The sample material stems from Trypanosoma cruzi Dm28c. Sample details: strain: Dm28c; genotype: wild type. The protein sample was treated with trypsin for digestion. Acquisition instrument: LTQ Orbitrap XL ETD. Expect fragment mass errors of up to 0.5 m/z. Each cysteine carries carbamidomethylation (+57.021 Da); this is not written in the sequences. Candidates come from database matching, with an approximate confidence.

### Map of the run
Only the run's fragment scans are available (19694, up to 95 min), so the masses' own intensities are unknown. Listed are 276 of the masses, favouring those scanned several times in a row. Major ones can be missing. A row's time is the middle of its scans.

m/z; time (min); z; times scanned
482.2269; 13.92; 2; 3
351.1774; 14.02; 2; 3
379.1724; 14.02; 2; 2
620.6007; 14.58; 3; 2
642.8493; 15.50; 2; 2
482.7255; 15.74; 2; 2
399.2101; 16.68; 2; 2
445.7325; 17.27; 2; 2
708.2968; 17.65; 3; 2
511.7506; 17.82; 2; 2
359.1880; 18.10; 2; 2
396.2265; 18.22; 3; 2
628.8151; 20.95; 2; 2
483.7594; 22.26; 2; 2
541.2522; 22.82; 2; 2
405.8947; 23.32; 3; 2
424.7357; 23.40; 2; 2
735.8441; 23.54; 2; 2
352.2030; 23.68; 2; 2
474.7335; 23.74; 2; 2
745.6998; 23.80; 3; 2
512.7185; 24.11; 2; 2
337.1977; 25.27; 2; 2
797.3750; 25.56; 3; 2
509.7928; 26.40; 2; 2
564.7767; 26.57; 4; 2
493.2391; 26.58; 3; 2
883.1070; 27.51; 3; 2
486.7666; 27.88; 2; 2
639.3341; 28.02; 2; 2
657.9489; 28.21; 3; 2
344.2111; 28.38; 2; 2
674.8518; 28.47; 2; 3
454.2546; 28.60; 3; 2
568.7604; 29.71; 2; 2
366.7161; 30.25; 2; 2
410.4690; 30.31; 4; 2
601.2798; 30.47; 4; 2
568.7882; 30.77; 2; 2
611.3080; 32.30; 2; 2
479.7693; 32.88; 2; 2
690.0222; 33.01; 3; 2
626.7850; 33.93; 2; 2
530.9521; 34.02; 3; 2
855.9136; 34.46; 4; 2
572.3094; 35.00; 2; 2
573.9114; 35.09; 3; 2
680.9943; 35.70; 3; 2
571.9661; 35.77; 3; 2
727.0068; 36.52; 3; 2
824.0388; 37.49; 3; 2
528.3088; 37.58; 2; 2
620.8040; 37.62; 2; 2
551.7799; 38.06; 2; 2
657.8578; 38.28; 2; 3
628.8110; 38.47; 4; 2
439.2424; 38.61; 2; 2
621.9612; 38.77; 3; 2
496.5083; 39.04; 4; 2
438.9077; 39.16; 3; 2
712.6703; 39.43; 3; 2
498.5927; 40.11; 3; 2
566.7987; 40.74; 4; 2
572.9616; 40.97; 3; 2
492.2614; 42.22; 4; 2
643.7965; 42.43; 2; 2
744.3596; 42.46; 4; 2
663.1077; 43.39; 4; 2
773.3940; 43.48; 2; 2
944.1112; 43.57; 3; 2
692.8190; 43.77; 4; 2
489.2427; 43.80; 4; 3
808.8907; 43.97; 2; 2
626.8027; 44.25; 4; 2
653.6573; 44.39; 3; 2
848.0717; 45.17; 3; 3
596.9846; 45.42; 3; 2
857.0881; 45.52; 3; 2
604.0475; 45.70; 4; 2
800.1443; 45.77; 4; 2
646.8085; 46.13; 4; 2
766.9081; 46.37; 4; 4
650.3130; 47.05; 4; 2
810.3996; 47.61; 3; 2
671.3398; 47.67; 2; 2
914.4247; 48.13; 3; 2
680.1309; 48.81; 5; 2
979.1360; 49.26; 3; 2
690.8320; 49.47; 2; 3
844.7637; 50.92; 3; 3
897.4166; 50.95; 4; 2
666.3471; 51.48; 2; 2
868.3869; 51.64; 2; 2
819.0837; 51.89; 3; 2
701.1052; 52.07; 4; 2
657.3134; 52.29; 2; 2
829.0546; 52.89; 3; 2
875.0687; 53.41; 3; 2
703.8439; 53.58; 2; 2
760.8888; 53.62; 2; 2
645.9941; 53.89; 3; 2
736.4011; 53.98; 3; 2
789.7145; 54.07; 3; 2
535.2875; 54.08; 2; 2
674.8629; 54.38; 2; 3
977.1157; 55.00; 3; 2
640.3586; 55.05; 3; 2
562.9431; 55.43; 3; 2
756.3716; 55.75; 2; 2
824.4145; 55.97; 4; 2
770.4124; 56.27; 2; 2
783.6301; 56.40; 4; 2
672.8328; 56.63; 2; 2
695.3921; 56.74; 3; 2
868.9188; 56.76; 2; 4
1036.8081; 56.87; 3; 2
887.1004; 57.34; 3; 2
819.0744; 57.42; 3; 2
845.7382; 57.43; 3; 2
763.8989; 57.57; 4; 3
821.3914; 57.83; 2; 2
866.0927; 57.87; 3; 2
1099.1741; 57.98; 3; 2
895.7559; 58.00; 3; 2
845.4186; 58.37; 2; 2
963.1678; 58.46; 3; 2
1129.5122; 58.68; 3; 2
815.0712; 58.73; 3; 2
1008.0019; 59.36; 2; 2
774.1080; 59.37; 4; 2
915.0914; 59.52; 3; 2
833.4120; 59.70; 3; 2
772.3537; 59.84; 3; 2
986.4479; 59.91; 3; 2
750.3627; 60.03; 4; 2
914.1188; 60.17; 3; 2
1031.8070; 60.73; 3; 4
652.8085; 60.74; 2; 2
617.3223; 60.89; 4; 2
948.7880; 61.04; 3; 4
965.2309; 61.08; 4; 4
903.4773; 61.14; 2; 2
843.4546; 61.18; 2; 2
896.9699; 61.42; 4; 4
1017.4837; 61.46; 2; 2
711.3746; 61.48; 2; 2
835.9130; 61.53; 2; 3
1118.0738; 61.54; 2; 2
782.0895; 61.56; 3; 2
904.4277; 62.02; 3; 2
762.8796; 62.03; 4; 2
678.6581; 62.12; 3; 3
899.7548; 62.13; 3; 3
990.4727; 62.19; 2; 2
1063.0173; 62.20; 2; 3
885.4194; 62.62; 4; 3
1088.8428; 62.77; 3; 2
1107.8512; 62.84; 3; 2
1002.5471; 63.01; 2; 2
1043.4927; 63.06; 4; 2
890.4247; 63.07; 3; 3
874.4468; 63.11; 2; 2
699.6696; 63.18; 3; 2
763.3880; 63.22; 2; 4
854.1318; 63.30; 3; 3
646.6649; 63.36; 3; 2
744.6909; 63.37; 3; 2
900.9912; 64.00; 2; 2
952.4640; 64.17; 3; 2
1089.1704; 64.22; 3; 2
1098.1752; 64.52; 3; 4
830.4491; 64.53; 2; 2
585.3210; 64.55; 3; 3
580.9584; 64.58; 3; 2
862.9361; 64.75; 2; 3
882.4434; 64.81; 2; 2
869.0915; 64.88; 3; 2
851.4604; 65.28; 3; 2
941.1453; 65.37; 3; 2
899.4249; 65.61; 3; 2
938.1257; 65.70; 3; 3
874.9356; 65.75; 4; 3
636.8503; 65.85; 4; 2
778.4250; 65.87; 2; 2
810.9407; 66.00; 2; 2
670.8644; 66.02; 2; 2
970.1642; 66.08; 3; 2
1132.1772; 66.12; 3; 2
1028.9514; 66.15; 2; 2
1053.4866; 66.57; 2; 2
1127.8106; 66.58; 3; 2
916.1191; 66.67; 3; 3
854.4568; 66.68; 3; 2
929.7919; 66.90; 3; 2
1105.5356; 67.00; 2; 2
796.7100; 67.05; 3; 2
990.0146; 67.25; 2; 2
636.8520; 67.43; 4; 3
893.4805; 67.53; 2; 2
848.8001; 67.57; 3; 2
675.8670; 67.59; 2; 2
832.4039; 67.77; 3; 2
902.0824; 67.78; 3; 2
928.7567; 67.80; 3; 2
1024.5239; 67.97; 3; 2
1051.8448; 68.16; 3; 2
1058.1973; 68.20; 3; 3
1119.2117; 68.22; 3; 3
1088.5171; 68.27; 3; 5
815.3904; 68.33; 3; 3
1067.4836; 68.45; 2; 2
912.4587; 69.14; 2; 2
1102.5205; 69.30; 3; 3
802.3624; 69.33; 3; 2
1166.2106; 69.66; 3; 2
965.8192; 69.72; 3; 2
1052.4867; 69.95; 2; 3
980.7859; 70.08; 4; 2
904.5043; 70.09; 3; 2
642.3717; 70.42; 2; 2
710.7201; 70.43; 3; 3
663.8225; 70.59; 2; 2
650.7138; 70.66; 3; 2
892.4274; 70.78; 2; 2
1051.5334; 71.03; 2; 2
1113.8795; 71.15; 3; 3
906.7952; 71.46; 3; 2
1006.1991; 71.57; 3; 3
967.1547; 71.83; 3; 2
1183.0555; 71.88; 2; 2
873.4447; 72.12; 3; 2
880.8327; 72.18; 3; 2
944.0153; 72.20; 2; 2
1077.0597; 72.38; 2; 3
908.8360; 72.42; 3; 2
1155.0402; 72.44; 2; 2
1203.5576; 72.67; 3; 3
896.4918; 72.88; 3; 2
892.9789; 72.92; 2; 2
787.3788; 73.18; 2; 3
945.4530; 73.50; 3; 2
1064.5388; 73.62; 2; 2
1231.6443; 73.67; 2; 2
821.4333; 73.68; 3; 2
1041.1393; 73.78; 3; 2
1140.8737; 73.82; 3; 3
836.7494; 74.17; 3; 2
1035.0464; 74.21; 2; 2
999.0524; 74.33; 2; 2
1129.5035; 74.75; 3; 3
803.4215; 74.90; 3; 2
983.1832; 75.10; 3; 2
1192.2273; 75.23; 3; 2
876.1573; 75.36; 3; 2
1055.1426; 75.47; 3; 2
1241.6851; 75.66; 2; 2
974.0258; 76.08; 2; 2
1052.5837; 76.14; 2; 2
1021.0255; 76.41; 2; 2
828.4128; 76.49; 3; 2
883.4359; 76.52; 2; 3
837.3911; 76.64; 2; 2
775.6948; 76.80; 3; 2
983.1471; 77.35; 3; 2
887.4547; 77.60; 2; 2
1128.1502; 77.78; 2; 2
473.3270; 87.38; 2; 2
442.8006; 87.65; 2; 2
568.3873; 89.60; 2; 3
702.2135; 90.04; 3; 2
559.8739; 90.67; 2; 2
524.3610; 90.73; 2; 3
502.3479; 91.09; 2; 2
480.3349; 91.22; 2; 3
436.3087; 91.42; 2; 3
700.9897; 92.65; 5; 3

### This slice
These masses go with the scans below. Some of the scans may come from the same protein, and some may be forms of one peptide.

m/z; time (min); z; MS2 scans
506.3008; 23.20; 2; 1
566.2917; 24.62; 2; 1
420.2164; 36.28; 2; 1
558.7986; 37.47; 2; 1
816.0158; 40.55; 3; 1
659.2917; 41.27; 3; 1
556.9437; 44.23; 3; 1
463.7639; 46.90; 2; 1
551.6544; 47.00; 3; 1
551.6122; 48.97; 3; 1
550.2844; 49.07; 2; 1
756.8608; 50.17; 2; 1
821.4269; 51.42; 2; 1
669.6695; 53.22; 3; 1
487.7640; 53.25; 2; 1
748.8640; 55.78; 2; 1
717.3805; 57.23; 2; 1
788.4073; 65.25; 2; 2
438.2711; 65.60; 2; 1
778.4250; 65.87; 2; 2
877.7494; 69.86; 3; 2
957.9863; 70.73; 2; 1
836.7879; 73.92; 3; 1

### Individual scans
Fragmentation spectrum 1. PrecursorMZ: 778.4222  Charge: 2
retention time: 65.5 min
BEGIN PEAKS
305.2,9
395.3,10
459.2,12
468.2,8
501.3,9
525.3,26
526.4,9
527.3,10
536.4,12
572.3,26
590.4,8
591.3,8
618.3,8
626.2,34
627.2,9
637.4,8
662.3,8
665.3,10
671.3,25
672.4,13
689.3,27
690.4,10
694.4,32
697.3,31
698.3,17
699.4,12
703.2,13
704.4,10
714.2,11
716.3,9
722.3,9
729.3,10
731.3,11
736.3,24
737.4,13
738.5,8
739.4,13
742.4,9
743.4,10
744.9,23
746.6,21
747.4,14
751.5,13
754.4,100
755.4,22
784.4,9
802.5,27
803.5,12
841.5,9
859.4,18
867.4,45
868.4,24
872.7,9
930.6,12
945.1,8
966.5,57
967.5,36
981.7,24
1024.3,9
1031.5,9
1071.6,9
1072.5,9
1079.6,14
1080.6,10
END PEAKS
Fragment assignments: 754.4 y8; 966.5 y10; 867.4 y9; 967.5 y10 iso1; 626.2 y6; 697.3 y7; 689.3 b6; 802.5 b7; 525.3 y5; 572.3 b5-H2O; 671.3 b6-H2O; 736.3 y8-H2O; 868.4 y9 iso1; 755.4 y8 iso1; 859.4 b8; 698.3 y7 iso1; 1079.6 y11; 672.4 b6-H2O iso1; 459.2 b4-H2O; 803.5 b7 iso1; 930.6 b9; 1080.6 y11 iso1; 690.4 b6 iso1; 784.4 b7-H2O; 1031.5 b10; 841.5 b8-H2O; 627.2 y6 iso1; 526.4 y5 iso1; 305.2 y3; 468.2 y4; 590.4 b5
Suggested sequence: EFSLIVLGATGYTGK
Estimated confidence: 99%
Alternative assignments: none found

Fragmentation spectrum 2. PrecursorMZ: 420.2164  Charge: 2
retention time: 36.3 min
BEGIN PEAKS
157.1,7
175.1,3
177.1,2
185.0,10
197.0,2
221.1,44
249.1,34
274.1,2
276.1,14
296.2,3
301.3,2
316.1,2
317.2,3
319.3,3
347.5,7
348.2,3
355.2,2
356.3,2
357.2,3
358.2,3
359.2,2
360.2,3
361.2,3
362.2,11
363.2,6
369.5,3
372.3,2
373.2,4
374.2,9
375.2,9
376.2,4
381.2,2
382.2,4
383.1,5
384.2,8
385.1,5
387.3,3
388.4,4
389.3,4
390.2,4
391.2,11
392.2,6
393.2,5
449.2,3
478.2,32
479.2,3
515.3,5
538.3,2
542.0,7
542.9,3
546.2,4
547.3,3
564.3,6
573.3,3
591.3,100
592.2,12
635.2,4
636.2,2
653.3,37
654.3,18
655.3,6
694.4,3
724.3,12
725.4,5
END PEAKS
Fragment assignments: 591.3 y5; 221.1 a2; 249.1 b2; 478.2 y4; 276.1 y2; 592.2 y5 iso1; 362.2 b3; 391.2 y3; 374.2 y3-NH3; 157.1 y1-H2O; 564.3 b5; 373.2 y3-H2O; 546.2 b5-H2O; 175.1 y1; 449.2 b4; 573.3 y5-H2O; 479.2 y4 iso1
Suggested sequence: TFLSDTR
Estimated confidence: 99%
Alternative assignments: none found

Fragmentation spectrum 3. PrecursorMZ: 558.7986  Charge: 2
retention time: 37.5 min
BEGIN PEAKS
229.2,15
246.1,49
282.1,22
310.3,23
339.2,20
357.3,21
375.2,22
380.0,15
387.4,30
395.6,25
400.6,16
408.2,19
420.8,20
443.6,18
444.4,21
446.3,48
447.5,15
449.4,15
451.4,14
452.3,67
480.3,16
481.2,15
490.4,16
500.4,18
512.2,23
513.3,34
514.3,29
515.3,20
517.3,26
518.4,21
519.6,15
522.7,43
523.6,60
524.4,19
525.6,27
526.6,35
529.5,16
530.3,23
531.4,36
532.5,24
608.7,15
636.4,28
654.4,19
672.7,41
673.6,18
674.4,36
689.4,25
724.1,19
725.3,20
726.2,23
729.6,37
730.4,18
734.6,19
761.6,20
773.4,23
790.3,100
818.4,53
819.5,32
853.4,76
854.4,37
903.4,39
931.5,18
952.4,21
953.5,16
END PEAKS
Fragment assignments: 853.4 b9-H2O; 818.4 y8; 246.1 y2; 446.3 y4; 854.4 b9-H2O iso1; 674.4 y6; 819.5 y8 iso1; 375.2 y3; 282.1 b3-NH3; 357.3 y3-H2O; 761.6 y7; 339.2 b4-NH3; 725.3 b8-NH3; 654.4 b7-NH3; 931.5 y9; 447.5 y4 iso1; 229.2 y2-NH3
Suggested sequence: QGLGSEVAEVK
Estimated confidence: 99%
Alternative assignments: none found

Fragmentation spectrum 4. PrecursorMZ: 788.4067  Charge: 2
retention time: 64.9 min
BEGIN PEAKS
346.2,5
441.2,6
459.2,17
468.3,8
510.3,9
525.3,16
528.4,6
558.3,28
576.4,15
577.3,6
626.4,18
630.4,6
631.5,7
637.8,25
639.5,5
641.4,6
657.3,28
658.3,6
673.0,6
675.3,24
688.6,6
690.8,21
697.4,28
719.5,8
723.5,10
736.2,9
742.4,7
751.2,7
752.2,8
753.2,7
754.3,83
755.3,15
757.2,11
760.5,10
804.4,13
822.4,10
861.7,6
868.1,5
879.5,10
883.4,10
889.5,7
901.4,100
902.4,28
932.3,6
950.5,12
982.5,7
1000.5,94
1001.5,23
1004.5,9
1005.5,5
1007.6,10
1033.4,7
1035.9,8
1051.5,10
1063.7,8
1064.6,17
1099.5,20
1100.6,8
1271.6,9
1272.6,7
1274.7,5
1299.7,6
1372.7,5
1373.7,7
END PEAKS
Fragment assignments: 901.4 y9; 1000.5 y10; 754.3 y8; 558.3 b5-H2O; 902.4 y9 iso1; 657.3 b6-H2O; 697.4 y7; 675.3 b6; 1001.5 y10 iso1; 1099.5 y11; 626.4 y6; 459.2 b4-H2O; 525.3 y5; 576.4 b5; 755.3 y8 iso1; 804.4 b7-H2O; 950.5 b9; 883.4 y9-H2O; 822.4 b7; 1051.5 b10; 879.5 b8; 1271.6 b12; 468.3 y4; 1100.6 y11 iso1; 982.5 y10-H2O; 1272.6 b12 iso1; 1033.4 b10-H2O; 577.3 b5 iso1; 1299.7 y13; 1372.7 b13; 346.2 b3-H2O
Suggested sequence: EFSLVVFGATGYTGK
Estimated confidence: 99%
Alternative assignments: none found

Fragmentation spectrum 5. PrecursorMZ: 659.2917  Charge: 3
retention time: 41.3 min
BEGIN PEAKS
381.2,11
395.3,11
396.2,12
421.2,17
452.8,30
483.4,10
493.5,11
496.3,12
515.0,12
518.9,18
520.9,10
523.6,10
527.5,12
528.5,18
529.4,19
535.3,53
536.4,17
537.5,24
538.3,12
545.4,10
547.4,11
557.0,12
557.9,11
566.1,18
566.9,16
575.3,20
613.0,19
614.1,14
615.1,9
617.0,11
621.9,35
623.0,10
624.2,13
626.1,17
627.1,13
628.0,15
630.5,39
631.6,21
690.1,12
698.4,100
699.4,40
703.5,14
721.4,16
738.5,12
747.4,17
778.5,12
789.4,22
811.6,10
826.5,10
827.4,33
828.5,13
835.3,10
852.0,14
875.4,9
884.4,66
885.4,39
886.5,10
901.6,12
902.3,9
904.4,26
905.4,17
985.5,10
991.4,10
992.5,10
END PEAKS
Fragment assignments: 698.4 y5; 884.4 y7; 535.3 y4; 699.4 y5 iso1; 885.4 y7 iso1; 827.4 y6; 452.8 b7(2+); 904.4 b7; 789.4 b6; 575.3 b10(2+); 905.4 b7 iso1; 421.2 y3; 536.4 y4 iso1; 721.4 b12(2+); 852.0 b14(2+); 828.5 y6 iso1; 496.3 b8(2+); 901.6 b15(2+); 778.5 b13(2+); 395.3 b6(2+); 493.5 y8(2+); 985.5 y8; 991.4 b8
Suggested sequence: CQTHYVDSTGEYNFVR
Estimated confidence: 99%
Alternative assignments: none found

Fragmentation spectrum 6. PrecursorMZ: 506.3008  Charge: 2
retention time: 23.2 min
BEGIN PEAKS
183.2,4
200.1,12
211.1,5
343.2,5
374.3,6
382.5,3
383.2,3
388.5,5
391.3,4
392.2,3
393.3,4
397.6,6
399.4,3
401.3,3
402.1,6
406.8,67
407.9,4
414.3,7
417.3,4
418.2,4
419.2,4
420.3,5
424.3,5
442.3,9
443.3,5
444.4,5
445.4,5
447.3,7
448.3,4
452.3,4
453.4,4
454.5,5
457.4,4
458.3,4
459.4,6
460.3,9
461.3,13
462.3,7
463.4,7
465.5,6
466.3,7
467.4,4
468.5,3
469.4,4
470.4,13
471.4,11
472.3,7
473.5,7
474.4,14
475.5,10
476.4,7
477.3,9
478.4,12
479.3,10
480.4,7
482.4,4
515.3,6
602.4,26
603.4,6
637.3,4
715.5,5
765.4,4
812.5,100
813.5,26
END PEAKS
Fragment assignments: 812.5 y8; 406.8 y8(2+); 813.5 y8 iso1; 602.4 y6; 200.1 b2; 414.3 y4; 603.4 y6 iso1; 515.3 y5; 715.5 y7; 343.2 y3; 393.3 b4-NH3; 183.2 b2-NH3
Suggested sequence: AKPISTAAPR
Estimated confidence: 90%
Alternative assignments: none found

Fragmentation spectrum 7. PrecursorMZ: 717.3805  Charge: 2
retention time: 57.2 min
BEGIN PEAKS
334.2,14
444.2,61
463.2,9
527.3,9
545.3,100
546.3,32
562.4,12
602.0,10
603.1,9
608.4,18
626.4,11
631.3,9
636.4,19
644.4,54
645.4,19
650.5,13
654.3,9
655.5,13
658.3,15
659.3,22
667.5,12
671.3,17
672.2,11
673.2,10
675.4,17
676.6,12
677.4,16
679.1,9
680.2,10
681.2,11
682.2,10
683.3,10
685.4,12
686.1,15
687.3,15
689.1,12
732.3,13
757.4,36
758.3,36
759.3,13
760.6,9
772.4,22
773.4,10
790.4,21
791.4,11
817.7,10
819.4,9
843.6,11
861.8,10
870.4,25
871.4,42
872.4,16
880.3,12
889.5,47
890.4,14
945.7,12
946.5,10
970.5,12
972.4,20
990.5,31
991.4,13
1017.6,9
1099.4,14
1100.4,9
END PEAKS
Fragment assignments: 545.3 y5; 444.2 y4; 644.4 y6; 889.5 b8; 871.4 b8-H2O; 757.4 y7; 546.3 y5 iso1; 990.5 b9; 870.4 y8; 659.3 b6-H2O; 772.4 b7-H2O; 790.4 b7; 972.4 b9-H2O; 645.4 y6 iso1; 677.4 b6; 872.4 b8-H2O iso1; 890.4 b8 iso1; 991.4 b9 iso1; 791.4 b7 iso1; 626.4 y6-H2O; 773.4 b7-H2O iso1; 527.3 y5-H2O
Suggested sequence: EAFSELLVTPEAK
Estimated confidence: 90%
Alternative assignments: none found

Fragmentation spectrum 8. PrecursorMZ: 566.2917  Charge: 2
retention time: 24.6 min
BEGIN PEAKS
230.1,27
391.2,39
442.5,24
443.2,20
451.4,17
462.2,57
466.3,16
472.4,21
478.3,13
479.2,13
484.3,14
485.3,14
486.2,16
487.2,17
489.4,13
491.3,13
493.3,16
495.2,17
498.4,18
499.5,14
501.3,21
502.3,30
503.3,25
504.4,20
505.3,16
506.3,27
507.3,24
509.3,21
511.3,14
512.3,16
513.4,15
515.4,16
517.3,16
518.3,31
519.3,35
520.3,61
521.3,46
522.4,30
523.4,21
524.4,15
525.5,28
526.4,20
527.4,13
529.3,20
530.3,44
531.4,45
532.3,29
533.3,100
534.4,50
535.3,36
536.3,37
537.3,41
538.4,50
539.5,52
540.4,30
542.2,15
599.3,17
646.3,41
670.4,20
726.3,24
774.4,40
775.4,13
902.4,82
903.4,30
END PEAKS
Fragment assignments: 533.3 y5; 902.4 y8; 462.2 y4; 646.3 y6; 774.4 y7; 391.2 y3; 903.4 y8 iso1; 230.1 b2; 670.4 b6; 599.3 b5; 486.2 b4; 775.4 y7 iso1
Suggested sequence: TQQQLAASER
Estimated confidence: 99%
Alternative assignments: none found

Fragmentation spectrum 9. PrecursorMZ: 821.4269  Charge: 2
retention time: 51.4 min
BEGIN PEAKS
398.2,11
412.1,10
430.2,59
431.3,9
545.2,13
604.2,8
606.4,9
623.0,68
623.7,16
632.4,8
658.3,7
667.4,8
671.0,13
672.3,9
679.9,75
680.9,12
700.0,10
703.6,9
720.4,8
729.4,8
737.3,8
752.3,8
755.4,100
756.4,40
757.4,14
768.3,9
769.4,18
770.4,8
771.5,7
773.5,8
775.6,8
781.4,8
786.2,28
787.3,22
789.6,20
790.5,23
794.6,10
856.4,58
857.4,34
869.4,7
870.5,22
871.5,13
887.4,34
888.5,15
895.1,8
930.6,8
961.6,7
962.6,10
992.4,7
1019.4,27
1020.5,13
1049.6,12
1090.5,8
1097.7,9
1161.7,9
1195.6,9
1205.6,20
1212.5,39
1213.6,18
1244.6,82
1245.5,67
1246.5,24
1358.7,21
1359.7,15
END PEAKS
Fragment assignments: 755.4 y7; 1244.6 y11; 679.9 y12(2+); 623.0 y11(2+); 1245.5 y11 iso1; 430.2 y4; 856.4 y8; 756.4 y7 iso1; 1212.5 b11; 887.4 b8; 857.4 y8 iso1; 1019.4 y9; 870.5 b8-NH3; 1358.7 y12; 769.4 b7-NH3; 1213.6 b11 iso1; 1359.7 y12 iso1; 888.5 b8 iso1; 545.2 y5; 1020.5 y9 iso1; 871.5 b8-NH3 iso1; 398.2 b4; 412.1 y4-H2O; 431.3 y4 iso1; 1195.6 b11-NH3; 606.4 b6-NH3; 1097.7 b10; 768.3 b7-H2O; 729.4 y13(2+); 737.3 y7-H2O; 770.4 b7-NH3 iso1; 869.4 b8-H2O; 658.3 y6
Suggested sequence: ALVNPQYTPLDPEGK
Estimated confidence: 99%
Alternative assignments: none found

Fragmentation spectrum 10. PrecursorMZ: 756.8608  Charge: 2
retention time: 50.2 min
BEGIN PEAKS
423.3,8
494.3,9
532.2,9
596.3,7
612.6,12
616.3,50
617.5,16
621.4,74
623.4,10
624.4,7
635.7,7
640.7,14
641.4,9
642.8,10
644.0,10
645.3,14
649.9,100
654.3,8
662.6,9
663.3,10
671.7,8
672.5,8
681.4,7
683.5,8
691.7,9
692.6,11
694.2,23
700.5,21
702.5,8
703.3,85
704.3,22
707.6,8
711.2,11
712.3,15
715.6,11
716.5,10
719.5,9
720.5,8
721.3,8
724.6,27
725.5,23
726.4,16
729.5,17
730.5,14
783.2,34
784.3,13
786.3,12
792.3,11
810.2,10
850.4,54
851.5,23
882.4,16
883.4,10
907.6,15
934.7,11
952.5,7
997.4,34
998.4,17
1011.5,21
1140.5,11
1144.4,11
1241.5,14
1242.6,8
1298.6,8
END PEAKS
Fragment assignments: 649.9 y11(2+); 703.3 y6; 621.4 y10(2+); 850.4 y7; 616.3 y5; 997.4 y8; 851.5 y7 iso1; 704.3 y6 iso1; 700.5 y12(2+); 998.4 y8 iso1; 1241.5 y10; 645.3 b6-H2O; 1144.4 y9; 792.3 b7-H2O; 810.2 b7; 663.3 b6; 1242.6 y10 iso1; 1298.6 y11
Suggested sequence: LTGPFFM[Oxidation]SPTNER
Estimated confidence: 99%
Alternative assignments: none found

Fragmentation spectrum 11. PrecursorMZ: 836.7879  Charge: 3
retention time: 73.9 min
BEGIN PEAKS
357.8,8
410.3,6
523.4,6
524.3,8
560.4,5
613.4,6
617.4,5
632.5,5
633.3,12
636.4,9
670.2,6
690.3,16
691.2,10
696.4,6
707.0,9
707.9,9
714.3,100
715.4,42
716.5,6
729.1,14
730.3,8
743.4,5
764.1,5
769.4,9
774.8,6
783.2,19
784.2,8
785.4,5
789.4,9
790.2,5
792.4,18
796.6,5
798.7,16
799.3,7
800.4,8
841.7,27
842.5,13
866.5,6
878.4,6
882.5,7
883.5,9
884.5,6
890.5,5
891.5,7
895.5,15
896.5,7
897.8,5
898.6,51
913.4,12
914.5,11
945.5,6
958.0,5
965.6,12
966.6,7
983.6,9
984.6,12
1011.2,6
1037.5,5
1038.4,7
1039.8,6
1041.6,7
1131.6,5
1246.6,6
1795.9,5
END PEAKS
Fragment assignments: 714.3 y8; 715.4 y8 iso1; 841.7 b17(2+); 792.4 b16(2+); 798.7 y16(2+); 895.5 b10-H2O; 913.4 b10; 965.6 y11-H2O; 883.5 y18(2+); 707.0 b14(2+); 789.4 y16-H2O(2+); 983.6 y11; 800.4 b9; 357.8 y8(2+); 896.5 b10-H2O iso1; 966.6 y11-H2O iso1; 696.4 y8-H2O; 560.4 y6; 743.4 b8; 617.4 y7
Suggested sequence: LLASDGSVGLPECLLGVLPGAGGTVR
Estimated confidence: 90%
Alternative assignments: none found

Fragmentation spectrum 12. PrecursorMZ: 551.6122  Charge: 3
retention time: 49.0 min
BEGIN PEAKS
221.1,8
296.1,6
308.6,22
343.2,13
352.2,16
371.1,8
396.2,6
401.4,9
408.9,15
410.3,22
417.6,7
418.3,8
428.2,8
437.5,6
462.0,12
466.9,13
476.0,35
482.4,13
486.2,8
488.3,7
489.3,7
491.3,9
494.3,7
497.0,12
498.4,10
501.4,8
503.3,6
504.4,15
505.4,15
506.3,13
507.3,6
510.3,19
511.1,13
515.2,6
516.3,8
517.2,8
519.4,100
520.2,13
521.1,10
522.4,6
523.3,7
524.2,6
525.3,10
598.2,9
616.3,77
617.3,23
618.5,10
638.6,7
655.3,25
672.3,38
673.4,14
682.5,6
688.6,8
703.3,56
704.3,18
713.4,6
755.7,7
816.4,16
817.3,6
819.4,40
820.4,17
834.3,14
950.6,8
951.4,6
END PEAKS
Relative to scan 10, the neutral mass is about 140.11 Da heavier. The peaks in common include scan 10's y5 and y6. Moved by the same mass: scan 10's b7 to 950.6 (b8 here).
Fragment assignments: 519.4 b9(2+) or y4; 616.3 y5; 703.3 y6; 819.4 b7; 672.3 b6; 476.0 b8(2+); 617.3 y5 iso1; 308.6 y5(2+); 410.3 b7(2+); 510.3 b9-H2O(2+); 704.3 y6 iso1; 820.4 b7 iso1; 816.4 y7-H2O; 352.2 y6(2+); 834.3 y7; 673.4 b6 iso1; 343.2 a3; 466.9 b8-H2O(2+); 525.3 b5; 491.3 y8(2+); 401.4 b7-H2O(2+); 598.2 y5-H2O; 428.2 b4; 950.6 b8; 417.6 y7(2+); 951.4 b8 iso1
Suggested sequence: RLTGPFFMSPTNER
Estimated confidence: 99%
Alternative assignments: none found

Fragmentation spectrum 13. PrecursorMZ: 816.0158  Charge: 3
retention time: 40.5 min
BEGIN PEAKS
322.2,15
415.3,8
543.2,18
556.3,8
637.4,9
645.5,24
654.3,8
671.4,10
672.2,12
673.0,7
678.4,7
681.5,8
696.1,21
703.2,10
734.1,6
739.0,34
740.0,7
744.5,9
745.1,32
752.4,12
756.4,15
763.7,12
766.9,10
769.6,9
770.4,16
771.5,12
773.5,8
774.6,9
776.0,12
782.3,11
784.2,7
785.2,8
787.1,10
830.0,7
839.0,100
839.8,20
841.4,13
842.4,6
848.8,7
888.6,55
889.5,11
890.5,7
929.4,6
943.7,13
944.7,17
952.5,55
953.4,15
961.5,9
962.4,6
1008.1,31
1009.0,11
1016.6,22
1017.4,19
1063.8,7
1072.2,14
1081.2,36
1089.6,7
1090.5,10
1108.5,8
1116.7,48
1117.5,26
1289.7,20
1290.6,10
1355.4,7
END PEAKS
Fragment assignments: 839.0 y14(2+); 952.5 y16(2+); 888.6 y15(2+); 1116.7 y19(2+); 1081.2 y18(2+); 739.0 y12(2+); 745.1 y19(3+); 1016.6 y17(2+); 543.2 b5 or b10(2+); 770.4 b7; 756.4 y6-H2O; 322.2 y2; 1072.2 y18-H2O(2+); 841.4 b8; 752.4 b7-H2O; 671.4 b6; 637.4 y5; 654.3 b6-NH3; 415.3 b4; 681.5 y11(2+); 830.0 y14-H2O(2+); 678.4 y17(3+); 842.4 b8 iso1
Suggested sequence: DVAEQQVAEDEENNTHAEDFR
Estimated confidence: 99%
Alternative assignments: none found

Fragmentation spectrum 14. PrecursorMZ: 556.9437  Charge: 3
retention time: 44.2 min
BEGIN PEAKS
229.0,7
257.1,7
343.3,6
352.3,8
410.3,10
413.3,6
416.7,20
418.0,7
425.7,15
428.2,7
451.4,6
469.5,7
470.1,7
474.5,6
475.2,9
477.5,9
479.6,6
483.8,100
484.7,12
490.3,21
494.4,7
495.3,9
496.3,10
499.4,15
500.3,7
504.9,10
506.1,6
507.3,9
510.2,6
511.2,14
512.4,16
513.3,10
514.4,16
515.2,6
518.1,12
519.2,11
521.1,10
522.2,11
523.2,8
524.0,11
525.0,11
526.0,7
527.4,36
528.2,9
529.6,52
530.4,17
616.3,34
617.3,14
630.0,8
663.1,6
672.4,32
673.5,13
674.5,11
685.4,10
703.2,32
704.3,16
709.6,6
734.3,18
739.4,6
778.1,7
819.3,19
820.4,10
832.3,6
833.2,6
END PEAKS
Relative to scan 12, this peptide measures about 15.99 Da heavier. The peaks in common include scan 12's b4, b6, b7, y5 and y6. Moved by the same mass, divided by the ion's charge: that scan's b8(2+) to 483.8, y7(2+) to 425.7, y8(2+) to 499.4.
Fragment assignments: 483.8 b8(2+); 527.4 b9(2+); 616.3 y5; 703.2 y6; 672.4 b6; 819.3 b7; 704.3 y6 iso1; 425.7 y7(2+); 499.4 y8(2+); 617.3 y5 iso1; 673.5 b6 iso1; 410.3 b7(2+) or b4-H2O; 820.4 b7 iso1; 507.3 b5-H2O; 428.2 b4
Suggested sequence: RLTGPFFM[Oxidation]SPTNER
Estimated confidence: 99%
Alternative assignments: none found

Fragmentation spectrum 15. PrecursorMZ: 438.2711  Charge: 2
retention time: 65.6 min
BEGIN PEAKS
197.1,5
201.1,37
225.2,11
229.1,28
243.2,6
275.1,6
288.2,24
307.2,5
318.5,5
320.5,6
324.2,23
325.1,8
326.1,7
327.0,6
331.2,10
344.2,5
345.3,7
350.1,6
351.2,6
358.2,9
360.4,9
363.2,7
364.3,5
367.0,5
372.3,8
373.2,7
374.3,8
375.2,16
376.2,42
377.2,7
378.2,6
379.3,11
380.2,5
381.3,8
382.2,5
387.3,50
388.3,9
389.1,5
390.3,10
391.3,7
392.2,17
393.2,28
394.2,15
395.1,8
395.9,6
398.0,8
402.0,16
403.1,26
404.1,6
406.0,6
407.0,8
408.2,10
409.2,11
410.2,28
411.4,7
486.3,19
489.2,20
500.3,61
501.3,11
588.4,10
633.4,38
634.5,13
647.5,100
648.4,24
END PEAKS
Fragment assignments: 647.5 y5; 500.3 y4; 387.3 y3; 376.2 b3; 201.1 a2; 229.1 b2; 288.2 y2; 648.4 y5 iso1; 324.2 y5(2+); 489.2 b4; 501.3 y4 iso1; 588.4 b5; 388.3 y3 iso1; 358.2 b3-H2O; 377.2 b3 iso1
Suggested sequence: DLFLVLR
Estimated confidence: 98%
Alternative assignments: none found

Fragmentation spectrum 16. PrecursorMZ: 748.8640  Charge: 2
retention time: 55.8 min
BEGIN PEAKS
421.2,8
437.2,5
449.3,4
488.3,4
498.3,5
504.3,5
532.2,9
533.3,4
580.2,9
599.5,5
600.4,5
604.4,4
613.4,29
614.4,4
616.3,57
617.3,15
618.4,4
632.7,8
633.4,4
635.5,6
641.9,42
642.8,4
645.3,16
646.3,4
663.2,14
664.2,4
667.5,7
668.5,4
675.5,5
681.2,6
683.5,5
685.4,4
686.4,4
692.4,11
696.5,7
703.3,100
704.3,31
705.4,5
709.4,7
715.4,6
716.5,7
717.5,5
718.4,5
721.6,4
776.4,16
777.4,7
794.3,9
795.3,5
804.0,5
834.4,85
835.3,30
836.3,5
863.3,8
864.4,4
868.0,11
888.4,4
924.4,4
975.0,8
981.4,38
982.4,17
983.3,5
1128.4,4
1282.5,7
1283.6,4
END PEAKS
Against scan 10, this peptide measures about 15.99 Da lighter. The peaks in common include scan 10's b6, y5 and y6. Shifted by that mass, divided by the ion's charge: scan 10's b7 to 794.3, y7 to 834.4, y8 to 981.4, y9 to 1128.4, y10(2+) to 613.4.
Fragment assignments: 703.3 y6; 834.4 y7; 616.3 y5; 641.9 y11(2+); 981.4 y8; 704.3 y6 iso1; 835.3 y7 iso1; 613.4 y10(2+); 982.4 y8 iso1; 645.3 b6-H2O; 776.4 b7-H2O; 617.3 y5 iso1; 663.2 b6; 692.4 y12(2+); 794.3 b7; 632.7 y11-H2O(2+); 863.3 b8-H2O; 1282.5 y11; 777.4 b7-H2O iso1; 795.3 b7 iso1; 498.3 b5-H2O; 664.2 b6 iso1; 646.3 b6-H2O iso1; 1128.4 y9; 864.4 b8-H2O iso1; 488.3 a5; 1283.6 y11 iso1
Suggested sequence: LTGPFFMSPTNER
Estimated confidence: 99%
Alternative assignments: none found

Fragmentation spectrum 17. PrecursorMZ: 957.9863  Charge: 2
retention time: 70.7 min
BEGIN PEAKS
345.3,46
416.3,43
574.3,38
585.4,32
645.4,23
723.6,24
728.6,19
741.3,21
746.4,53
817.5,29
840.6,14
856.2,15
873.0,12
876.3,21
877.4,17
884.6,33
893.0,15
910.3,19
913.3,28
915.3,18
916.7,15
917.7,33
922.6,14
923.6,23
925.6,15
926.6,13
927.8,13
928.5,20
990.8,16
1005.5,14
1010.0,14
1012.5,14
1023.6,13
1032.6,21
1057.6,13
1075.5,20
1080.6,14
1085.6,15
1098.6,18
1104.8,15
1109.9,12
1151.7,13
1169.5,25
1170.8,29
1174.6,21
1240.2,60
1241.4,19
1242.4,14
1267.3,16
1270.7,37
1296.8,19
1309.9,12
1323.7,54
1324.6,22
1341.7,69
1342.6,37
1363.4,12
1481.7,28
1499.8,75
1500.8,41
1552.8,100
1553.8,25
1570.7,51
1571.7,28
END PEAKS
Fragment assignments: 1552.8 b17-H2O; 1499.8 b16; 1341.7 b14; 1323.7 b14-H2O; 746.4 y8; 1570.7 b17; 345.3 y3; 416.3 y4; 1500.8 b16 iso1; 574.3 y6; 1342.6 b14 iso1; 1270.7 b13; 817.5 y9; 1571.7 b17 iso1; 1481.7 b16-H2O; 1169.5 b12; 1553.8 b17-H2O iso1; 723.6 b8-H2O; 645.4 y7; 1324.6 b14-H2O iso1; 741.3 b8; 1174.6 y12; 928.5 y10-H2O; 1075.5 y11; 1098.6 b11; 1080.6 b11-H2O; 840.6 b9; 1151.7 b12-H2O; 1057.6 y11-H2O
Suggested sequence: SAGVVVEVVEEATAGTAPTQ
Estimated confidence: 90%
Alternative assignments: none found

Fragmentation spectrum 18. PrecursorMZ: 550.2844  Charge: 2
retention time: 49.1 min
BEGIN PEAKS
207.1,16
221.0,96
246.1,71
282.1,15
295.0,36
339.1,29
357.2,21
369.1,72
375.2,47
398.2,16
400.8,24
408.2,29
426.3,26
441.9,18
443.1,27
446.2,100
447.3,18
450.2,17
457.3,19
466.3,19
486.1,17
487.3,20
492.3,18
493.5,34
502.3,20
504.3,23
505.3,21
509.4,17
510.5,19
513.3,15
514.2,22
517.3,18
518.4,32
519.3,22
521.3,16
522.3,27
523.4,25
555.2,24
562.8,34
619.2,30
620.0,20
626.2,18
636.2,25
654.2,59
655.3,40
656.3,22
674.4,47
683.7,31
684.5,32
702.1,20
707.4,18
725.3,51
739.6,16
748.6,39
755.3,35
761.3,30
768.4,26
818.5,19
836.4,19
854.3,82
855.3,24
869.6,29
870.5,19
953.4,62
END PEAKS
Relative to scan 3, this peptide measures about 17.03 Da lighter. The peaks in common include scan 3's y2, y3, y4, y6 and y7.
Fragment assignments: 446.2 y4; 854.3 b9; 246.1 y2; 953.4 b10; 654.2 b7; 725.3 b8; 674.4 y6; 375.2 y3; 761.3 y7; 339.1 b4; 408.2 b5-H2O; 426.3 b5; 636.2 b7-H2O; 855.3 b9 iso1; 555.2 b6; 357.2 y3-H2O; 836.4 b9-H2O; 466.3 y9(2+); 707.4 b8-H2O; 447.3 y4 iso1; 398.2 a5; 282.1 b3
Suggested sequence: [Gln->pyro-Glu]-QGLGSEVAEVK
Estimated confidence: 99%
Alternative assignments: none found

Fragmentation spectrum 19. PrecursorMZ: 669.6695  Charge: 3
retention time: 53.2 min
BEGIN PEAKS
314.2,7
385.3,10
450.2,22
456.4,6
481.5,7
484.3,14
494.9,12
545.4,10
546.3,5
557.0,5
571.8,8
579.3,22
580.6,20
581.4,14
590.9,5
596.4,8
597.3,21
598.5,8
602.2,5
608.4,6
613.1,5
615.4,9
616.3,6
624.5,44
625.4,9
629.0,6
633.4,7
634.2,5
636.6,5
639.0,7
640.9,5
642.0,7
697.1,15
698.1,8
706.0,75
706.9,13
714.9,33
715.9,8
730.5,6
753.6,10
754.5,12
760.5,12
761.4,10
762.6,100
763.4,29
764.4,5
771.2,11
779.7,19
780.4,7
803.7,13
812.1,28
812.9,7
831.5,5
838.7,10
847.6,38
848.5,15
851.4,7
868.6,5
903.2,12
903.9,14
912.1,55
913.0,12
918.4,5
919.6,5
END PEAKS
Fragment assignments: 762.6 y14(2+); 706.0 y13(2+); 912.1 y17(2+); 624.5 y12(2+); 847.6 y16(2+); 714.9 b14(2+); 812.1 y15(2+); 450.2 y4; 579.3 y5; 597.3 b6; 779.7 b15(2+); 484.3 b5; 494.9 y9(2+); 760.5 b7; 385.3 b4; 545.4 y10(2+); 615.4 y12-H2O(2+); 598.5 b6 iso1; 851.4 y8; 314.2 b3; 918.4 b9
Suggested sequence: ALEAVLYSATHSNAEGFAR
Estimated confidence: 99%
Alternative assignments: none found

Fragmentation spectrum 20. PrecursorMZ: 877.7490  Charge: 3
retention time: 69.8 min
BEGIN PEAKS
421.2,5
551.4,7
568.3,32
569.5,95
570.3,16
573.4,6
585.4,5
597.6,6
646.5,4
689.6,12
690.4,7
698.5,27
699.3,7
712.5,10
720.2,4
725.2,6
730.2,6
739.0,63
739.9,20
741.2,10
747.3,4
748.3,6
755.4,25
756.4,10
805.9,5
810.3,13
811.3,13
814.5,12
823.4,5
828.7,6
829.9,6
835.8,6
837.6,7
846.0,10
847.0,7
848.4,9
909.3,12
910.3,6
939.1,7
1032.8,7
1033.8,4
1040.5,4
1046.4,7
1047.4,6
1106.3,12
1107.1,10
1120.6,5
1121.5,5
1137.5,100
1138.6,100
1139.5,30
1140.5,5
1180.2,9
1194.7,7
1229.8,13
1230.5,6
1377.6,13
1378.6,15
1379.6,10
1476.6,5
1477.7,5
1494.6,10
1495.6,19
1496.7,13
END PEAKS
Fragment assignments: 1138.6 y20(2+); 1137.5 y10; 569.5 y10(2+); 739.0 b14-H2O(2+); 568.3 b6; 698.5 b13(2+) or y5; 755.4 y6; 1377.6 b13-H2O; 909.3 y16(2+); 689.6 b13-H2O(2+); 1106.3 b21(2+); 756.4 y6 iso1; 1494.6 b14; 1046.4 b10; 939.1 b18(2+); 551.4 b6-NH3; 1047.4 b10 iso1; 1476.6 b14-H2O; 1120.6 y10-NH3; 1477.7 b14-H2O iso1; 421.2 y3; 720.2 y13(2+); 1040.5 y9
Suggested sequence: QGVALVSCCAFDSVPGDLGNYFVR
Estimated confidence: 90%
Alternative assignments: none found

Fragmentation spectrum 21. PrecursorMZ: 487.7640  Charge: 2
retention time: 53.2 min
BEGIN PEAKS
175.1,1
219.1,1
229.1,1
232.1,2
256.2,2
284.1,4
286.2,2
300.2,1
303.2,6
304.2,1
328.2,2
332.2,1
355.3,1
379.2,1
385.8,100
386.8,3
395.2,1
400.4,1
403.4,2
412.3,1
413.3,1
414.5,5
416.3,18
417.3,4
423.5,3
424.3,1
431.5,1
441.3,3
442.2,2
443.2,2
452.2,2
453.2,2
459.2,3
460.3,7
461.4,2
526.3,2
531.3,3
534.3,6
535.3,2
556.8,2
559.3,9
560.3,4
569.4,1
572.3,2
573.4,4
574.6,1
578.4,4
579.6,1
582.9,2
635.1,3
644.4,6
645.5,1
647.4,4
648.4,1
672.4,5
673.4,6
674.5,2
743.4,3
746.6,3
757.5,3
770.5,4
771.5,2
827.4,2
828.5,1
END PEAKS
Fragment assignments: 385.8 y7(2+); 416.3 y4; 559.3 b5; 460.3 a4; 303.2 y3; 673.4 y6; 672.4 b6; 284.1 b3-H2O; 417.3 y4 iso1; 770.5 y7; 560.3 b5 iso1; 743.4 b7; 531.3 a5; 674.5 y6 iso1; 827.4 y8; 286.2 y3-NH3; 771.5 y7 iso1; 828.5 y8 iso1
Suggested sequence: FGPWAIAGR
Estimated confidence: 99%
Alternative assignments: none found

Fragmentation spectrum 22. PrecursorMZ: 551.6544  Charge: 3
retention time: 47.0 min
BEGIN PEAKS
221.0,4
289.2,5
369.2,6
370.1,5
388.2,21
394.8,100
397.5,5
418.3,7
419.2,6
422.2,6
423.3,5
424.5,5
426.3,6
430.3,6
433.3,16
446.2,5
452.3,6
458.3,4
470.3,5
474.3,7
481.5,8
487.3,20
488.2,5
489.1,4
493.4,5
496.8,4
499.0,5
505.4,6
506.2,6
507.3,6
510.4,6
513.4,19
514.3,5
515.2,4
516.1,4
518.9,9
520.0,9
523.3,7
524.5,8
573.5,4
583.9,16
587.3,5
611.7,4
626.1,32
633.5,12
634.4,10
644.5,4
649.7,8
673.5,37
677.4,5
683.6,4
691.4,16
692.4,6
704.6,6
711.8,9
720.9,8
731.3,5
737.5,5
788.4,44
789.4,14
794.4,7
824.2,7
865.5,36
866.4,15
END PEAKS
Fragment assignments: 394.8 y7(2+); 788.4 y7; 673.5 y6-H2O; 865.5 b8; 388.2 y3; 487.3 y4; 583.9 b11(2+); 433.3 b8(2+); 691.4 y6; 866.4 b8 iso1; 789.4 y7 iso1; 633.5 b12(2+); 634.4 y5; 794.4 b7; 430.3 y8(2+); 692.4 y6 iso1; 452.3 b4; 510.4 b10(2+); 289.2 y2; 488.2 y4 iso1
Suggested sequence: KPIIVQDAPGFVVNR
Estimated confidence: 99%
Alternative assignments: none found

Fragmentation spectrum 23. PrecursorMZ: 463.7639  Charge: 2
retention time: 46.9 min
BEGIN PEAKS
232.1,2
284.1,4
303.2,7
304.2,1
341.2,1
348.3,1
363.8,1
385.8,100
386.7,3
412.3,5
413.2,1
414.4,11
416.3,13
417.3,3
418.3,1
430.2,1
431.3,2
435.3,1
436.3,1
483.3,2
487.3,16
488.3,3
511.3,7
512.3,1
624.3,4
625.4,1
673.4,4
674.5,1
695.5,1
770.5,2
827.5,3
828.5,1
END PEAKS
Fragment assignments: 385.8 y7(2+); 487.3 y5; 416.3 y4; 414.4 y8(2+); 511.3 b5; 303.2 y3; 412.3 a4; 624.3 b6; 673.4 y6; 827.5 y8; 488.3 y5 iso1; 417.3 y4 iso1; 770.5 y7; 232.1 y2; 512.3 b5 iso1; 674.5 y6 iso1; 625.4 b6 iso1; 828.5 y8 iso1
Suggested sequence: VGPWAIAGR
Estimated confidence: 99%
Alternative assignments: none found

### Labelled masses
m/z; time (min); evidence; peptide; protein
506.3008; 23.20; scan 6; AKPISTAAPR; -
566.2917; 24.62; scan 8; TQQQLAASER; RNA-editing substrate-binding complex 6 protein domain-containing protein (V5BQI6)
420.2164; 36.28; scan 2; TFLSDTR; a variant or close relative of Saccharopine dehydrogenase NADP binding domain-containing protein (A0A2V2VVZ1)
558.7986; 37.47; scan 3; QGLGSEVAEVK; a variant or close relative of Saccharopine dehydrogenase NADP binding domain-containing protein (A0A2V2VVZ1)
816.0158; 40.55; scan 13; DVAEQQVAEDEENNTHAEDFR; BRCT domain-containing protein (V5AY93)
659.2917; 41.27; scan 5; CQTHYVDSTGEYNFVR; Saccharopine dehydrogenase NADP binding domain-containing protein (A0A2V2VVZ1)
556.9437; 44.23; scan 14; RLTGPFFM[Oxidation]SPTNER; a variant or close relative of Saccharopine dehydrogenase NADP binding domain-containing protein (A0A2V2VVZ1)
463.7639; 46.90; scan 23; VGPWAIAGR; Saccharopine dehydrogenase NADP binding domain-containing protein (A0A2V2VVZ1)
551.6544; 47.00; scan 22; KPIIVQDAPGFVVNR; Trifunctional enzyme alpha subunit (V5B7W6)
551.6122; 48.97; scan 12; RLTGPFFMSPTNER; a variant or close relative of Saccharopine dehydrogenase NADP binding domain-containing protein (A0A2V2VVZ1)
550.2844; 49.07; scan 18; [Gln->pyro-Glu]-QGLGSEVAEVK; a variant or close relative of Saccharopine dehydrogenase NADP binding domain-containing protein (A0A2V2VVZ1)
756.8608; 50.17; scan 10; LTGPFFM[Oxidation]SPTNER; a variant or close relative of Saccharopine dehydrogenase NADP binding domain-containing protein (A0A2V2VVZ1)
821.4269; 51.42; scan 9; ALVNPQYTPLDPEGK; BRCT domain-containing protein (V5AY93)
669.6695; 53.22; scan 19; ALEAVLYSATHSNAEGFAR; Trifunctional enzyme alpha subunit (V5B7W6)
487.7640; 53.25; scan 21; FGPWAIAGR; a variant or close relative of Saccharopine dehydrogenase NADP binding domain-containing protein (A0A2V2VVZ1)
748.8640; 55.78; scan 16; LTGPFFMSPTNER; a variant or close relative of Saccharopine dehydrogenase NADP binding domain-containing protein (A0A2V2VVZ1)
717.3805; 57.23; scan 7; EAFSELLVTPEAK; Trifunctional enzyme alpha subunit (V5B7W6)
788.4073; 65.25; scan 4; EFSLVVFGATGYTGK; Saccharopine dehydrogenase NADP binding domain-containing protein (A0A2V2VVZ1)
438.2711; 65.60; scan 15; DLFLVLR; RNA-editing substrate-binding complex 6 protein domain-containing protein (V5BQI6)
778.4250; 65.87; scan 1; EFSLIVLGATGYTGK; a variant or close relative of Saccharopine dehydrogenase NADP binding domain-containing protein (A0A2V2VVZ1)
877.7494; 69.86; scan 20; QGVALVSCCAFDSVPGDLGNYFVR; Saccharopine dehydrogenase NADP binding domain-containing protein (A0A2V2VVZ1)
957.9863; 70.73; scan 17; SAGVVVEVVEEATAGTAPTQ; a variant or close relative of Saccharopine dehydrogenase NADP binding domain-containing protein (A0A2V2VVZ1)
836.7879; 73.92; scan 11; LLASDGSVGLPECLLGVLPGAGGTVR; Trifunctional enzyme alpha subunit (V5B7W6)

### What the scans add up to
- Scans 1, 2, 3, 4, 5, 10, 12, 14, 16, 17, 18, 20, 21 and 23: 11 peptides of Saccharopine dehydrogenase NADP binding domain-containing protein (C4B63_6g532, A0A2V2VVZ1) or of its close relatives.
- Scans 7, 11, 19 and 22: 4 peptides of Trifunctional enzyme alpha subunit (TCDM_11999, V5B7W6). These scans cover residues 200-225, 335-353, 356-368 and 573-587 of its 816 residues.
- Scans 8 and 15: 2 peptides of RNA-editing substrate-binding complex 6 protein domain-containing protein (TCDM_01202, V5BQI6). These scans cover residues 32-41 and 204-210 of its 479 residues.
- Scans 9 and 13: 2 peptides of BRCT domain-containing protein (TCDM_05684, V5AY93). These scans cover residues 235-255 and 419-433 of its 639 residues.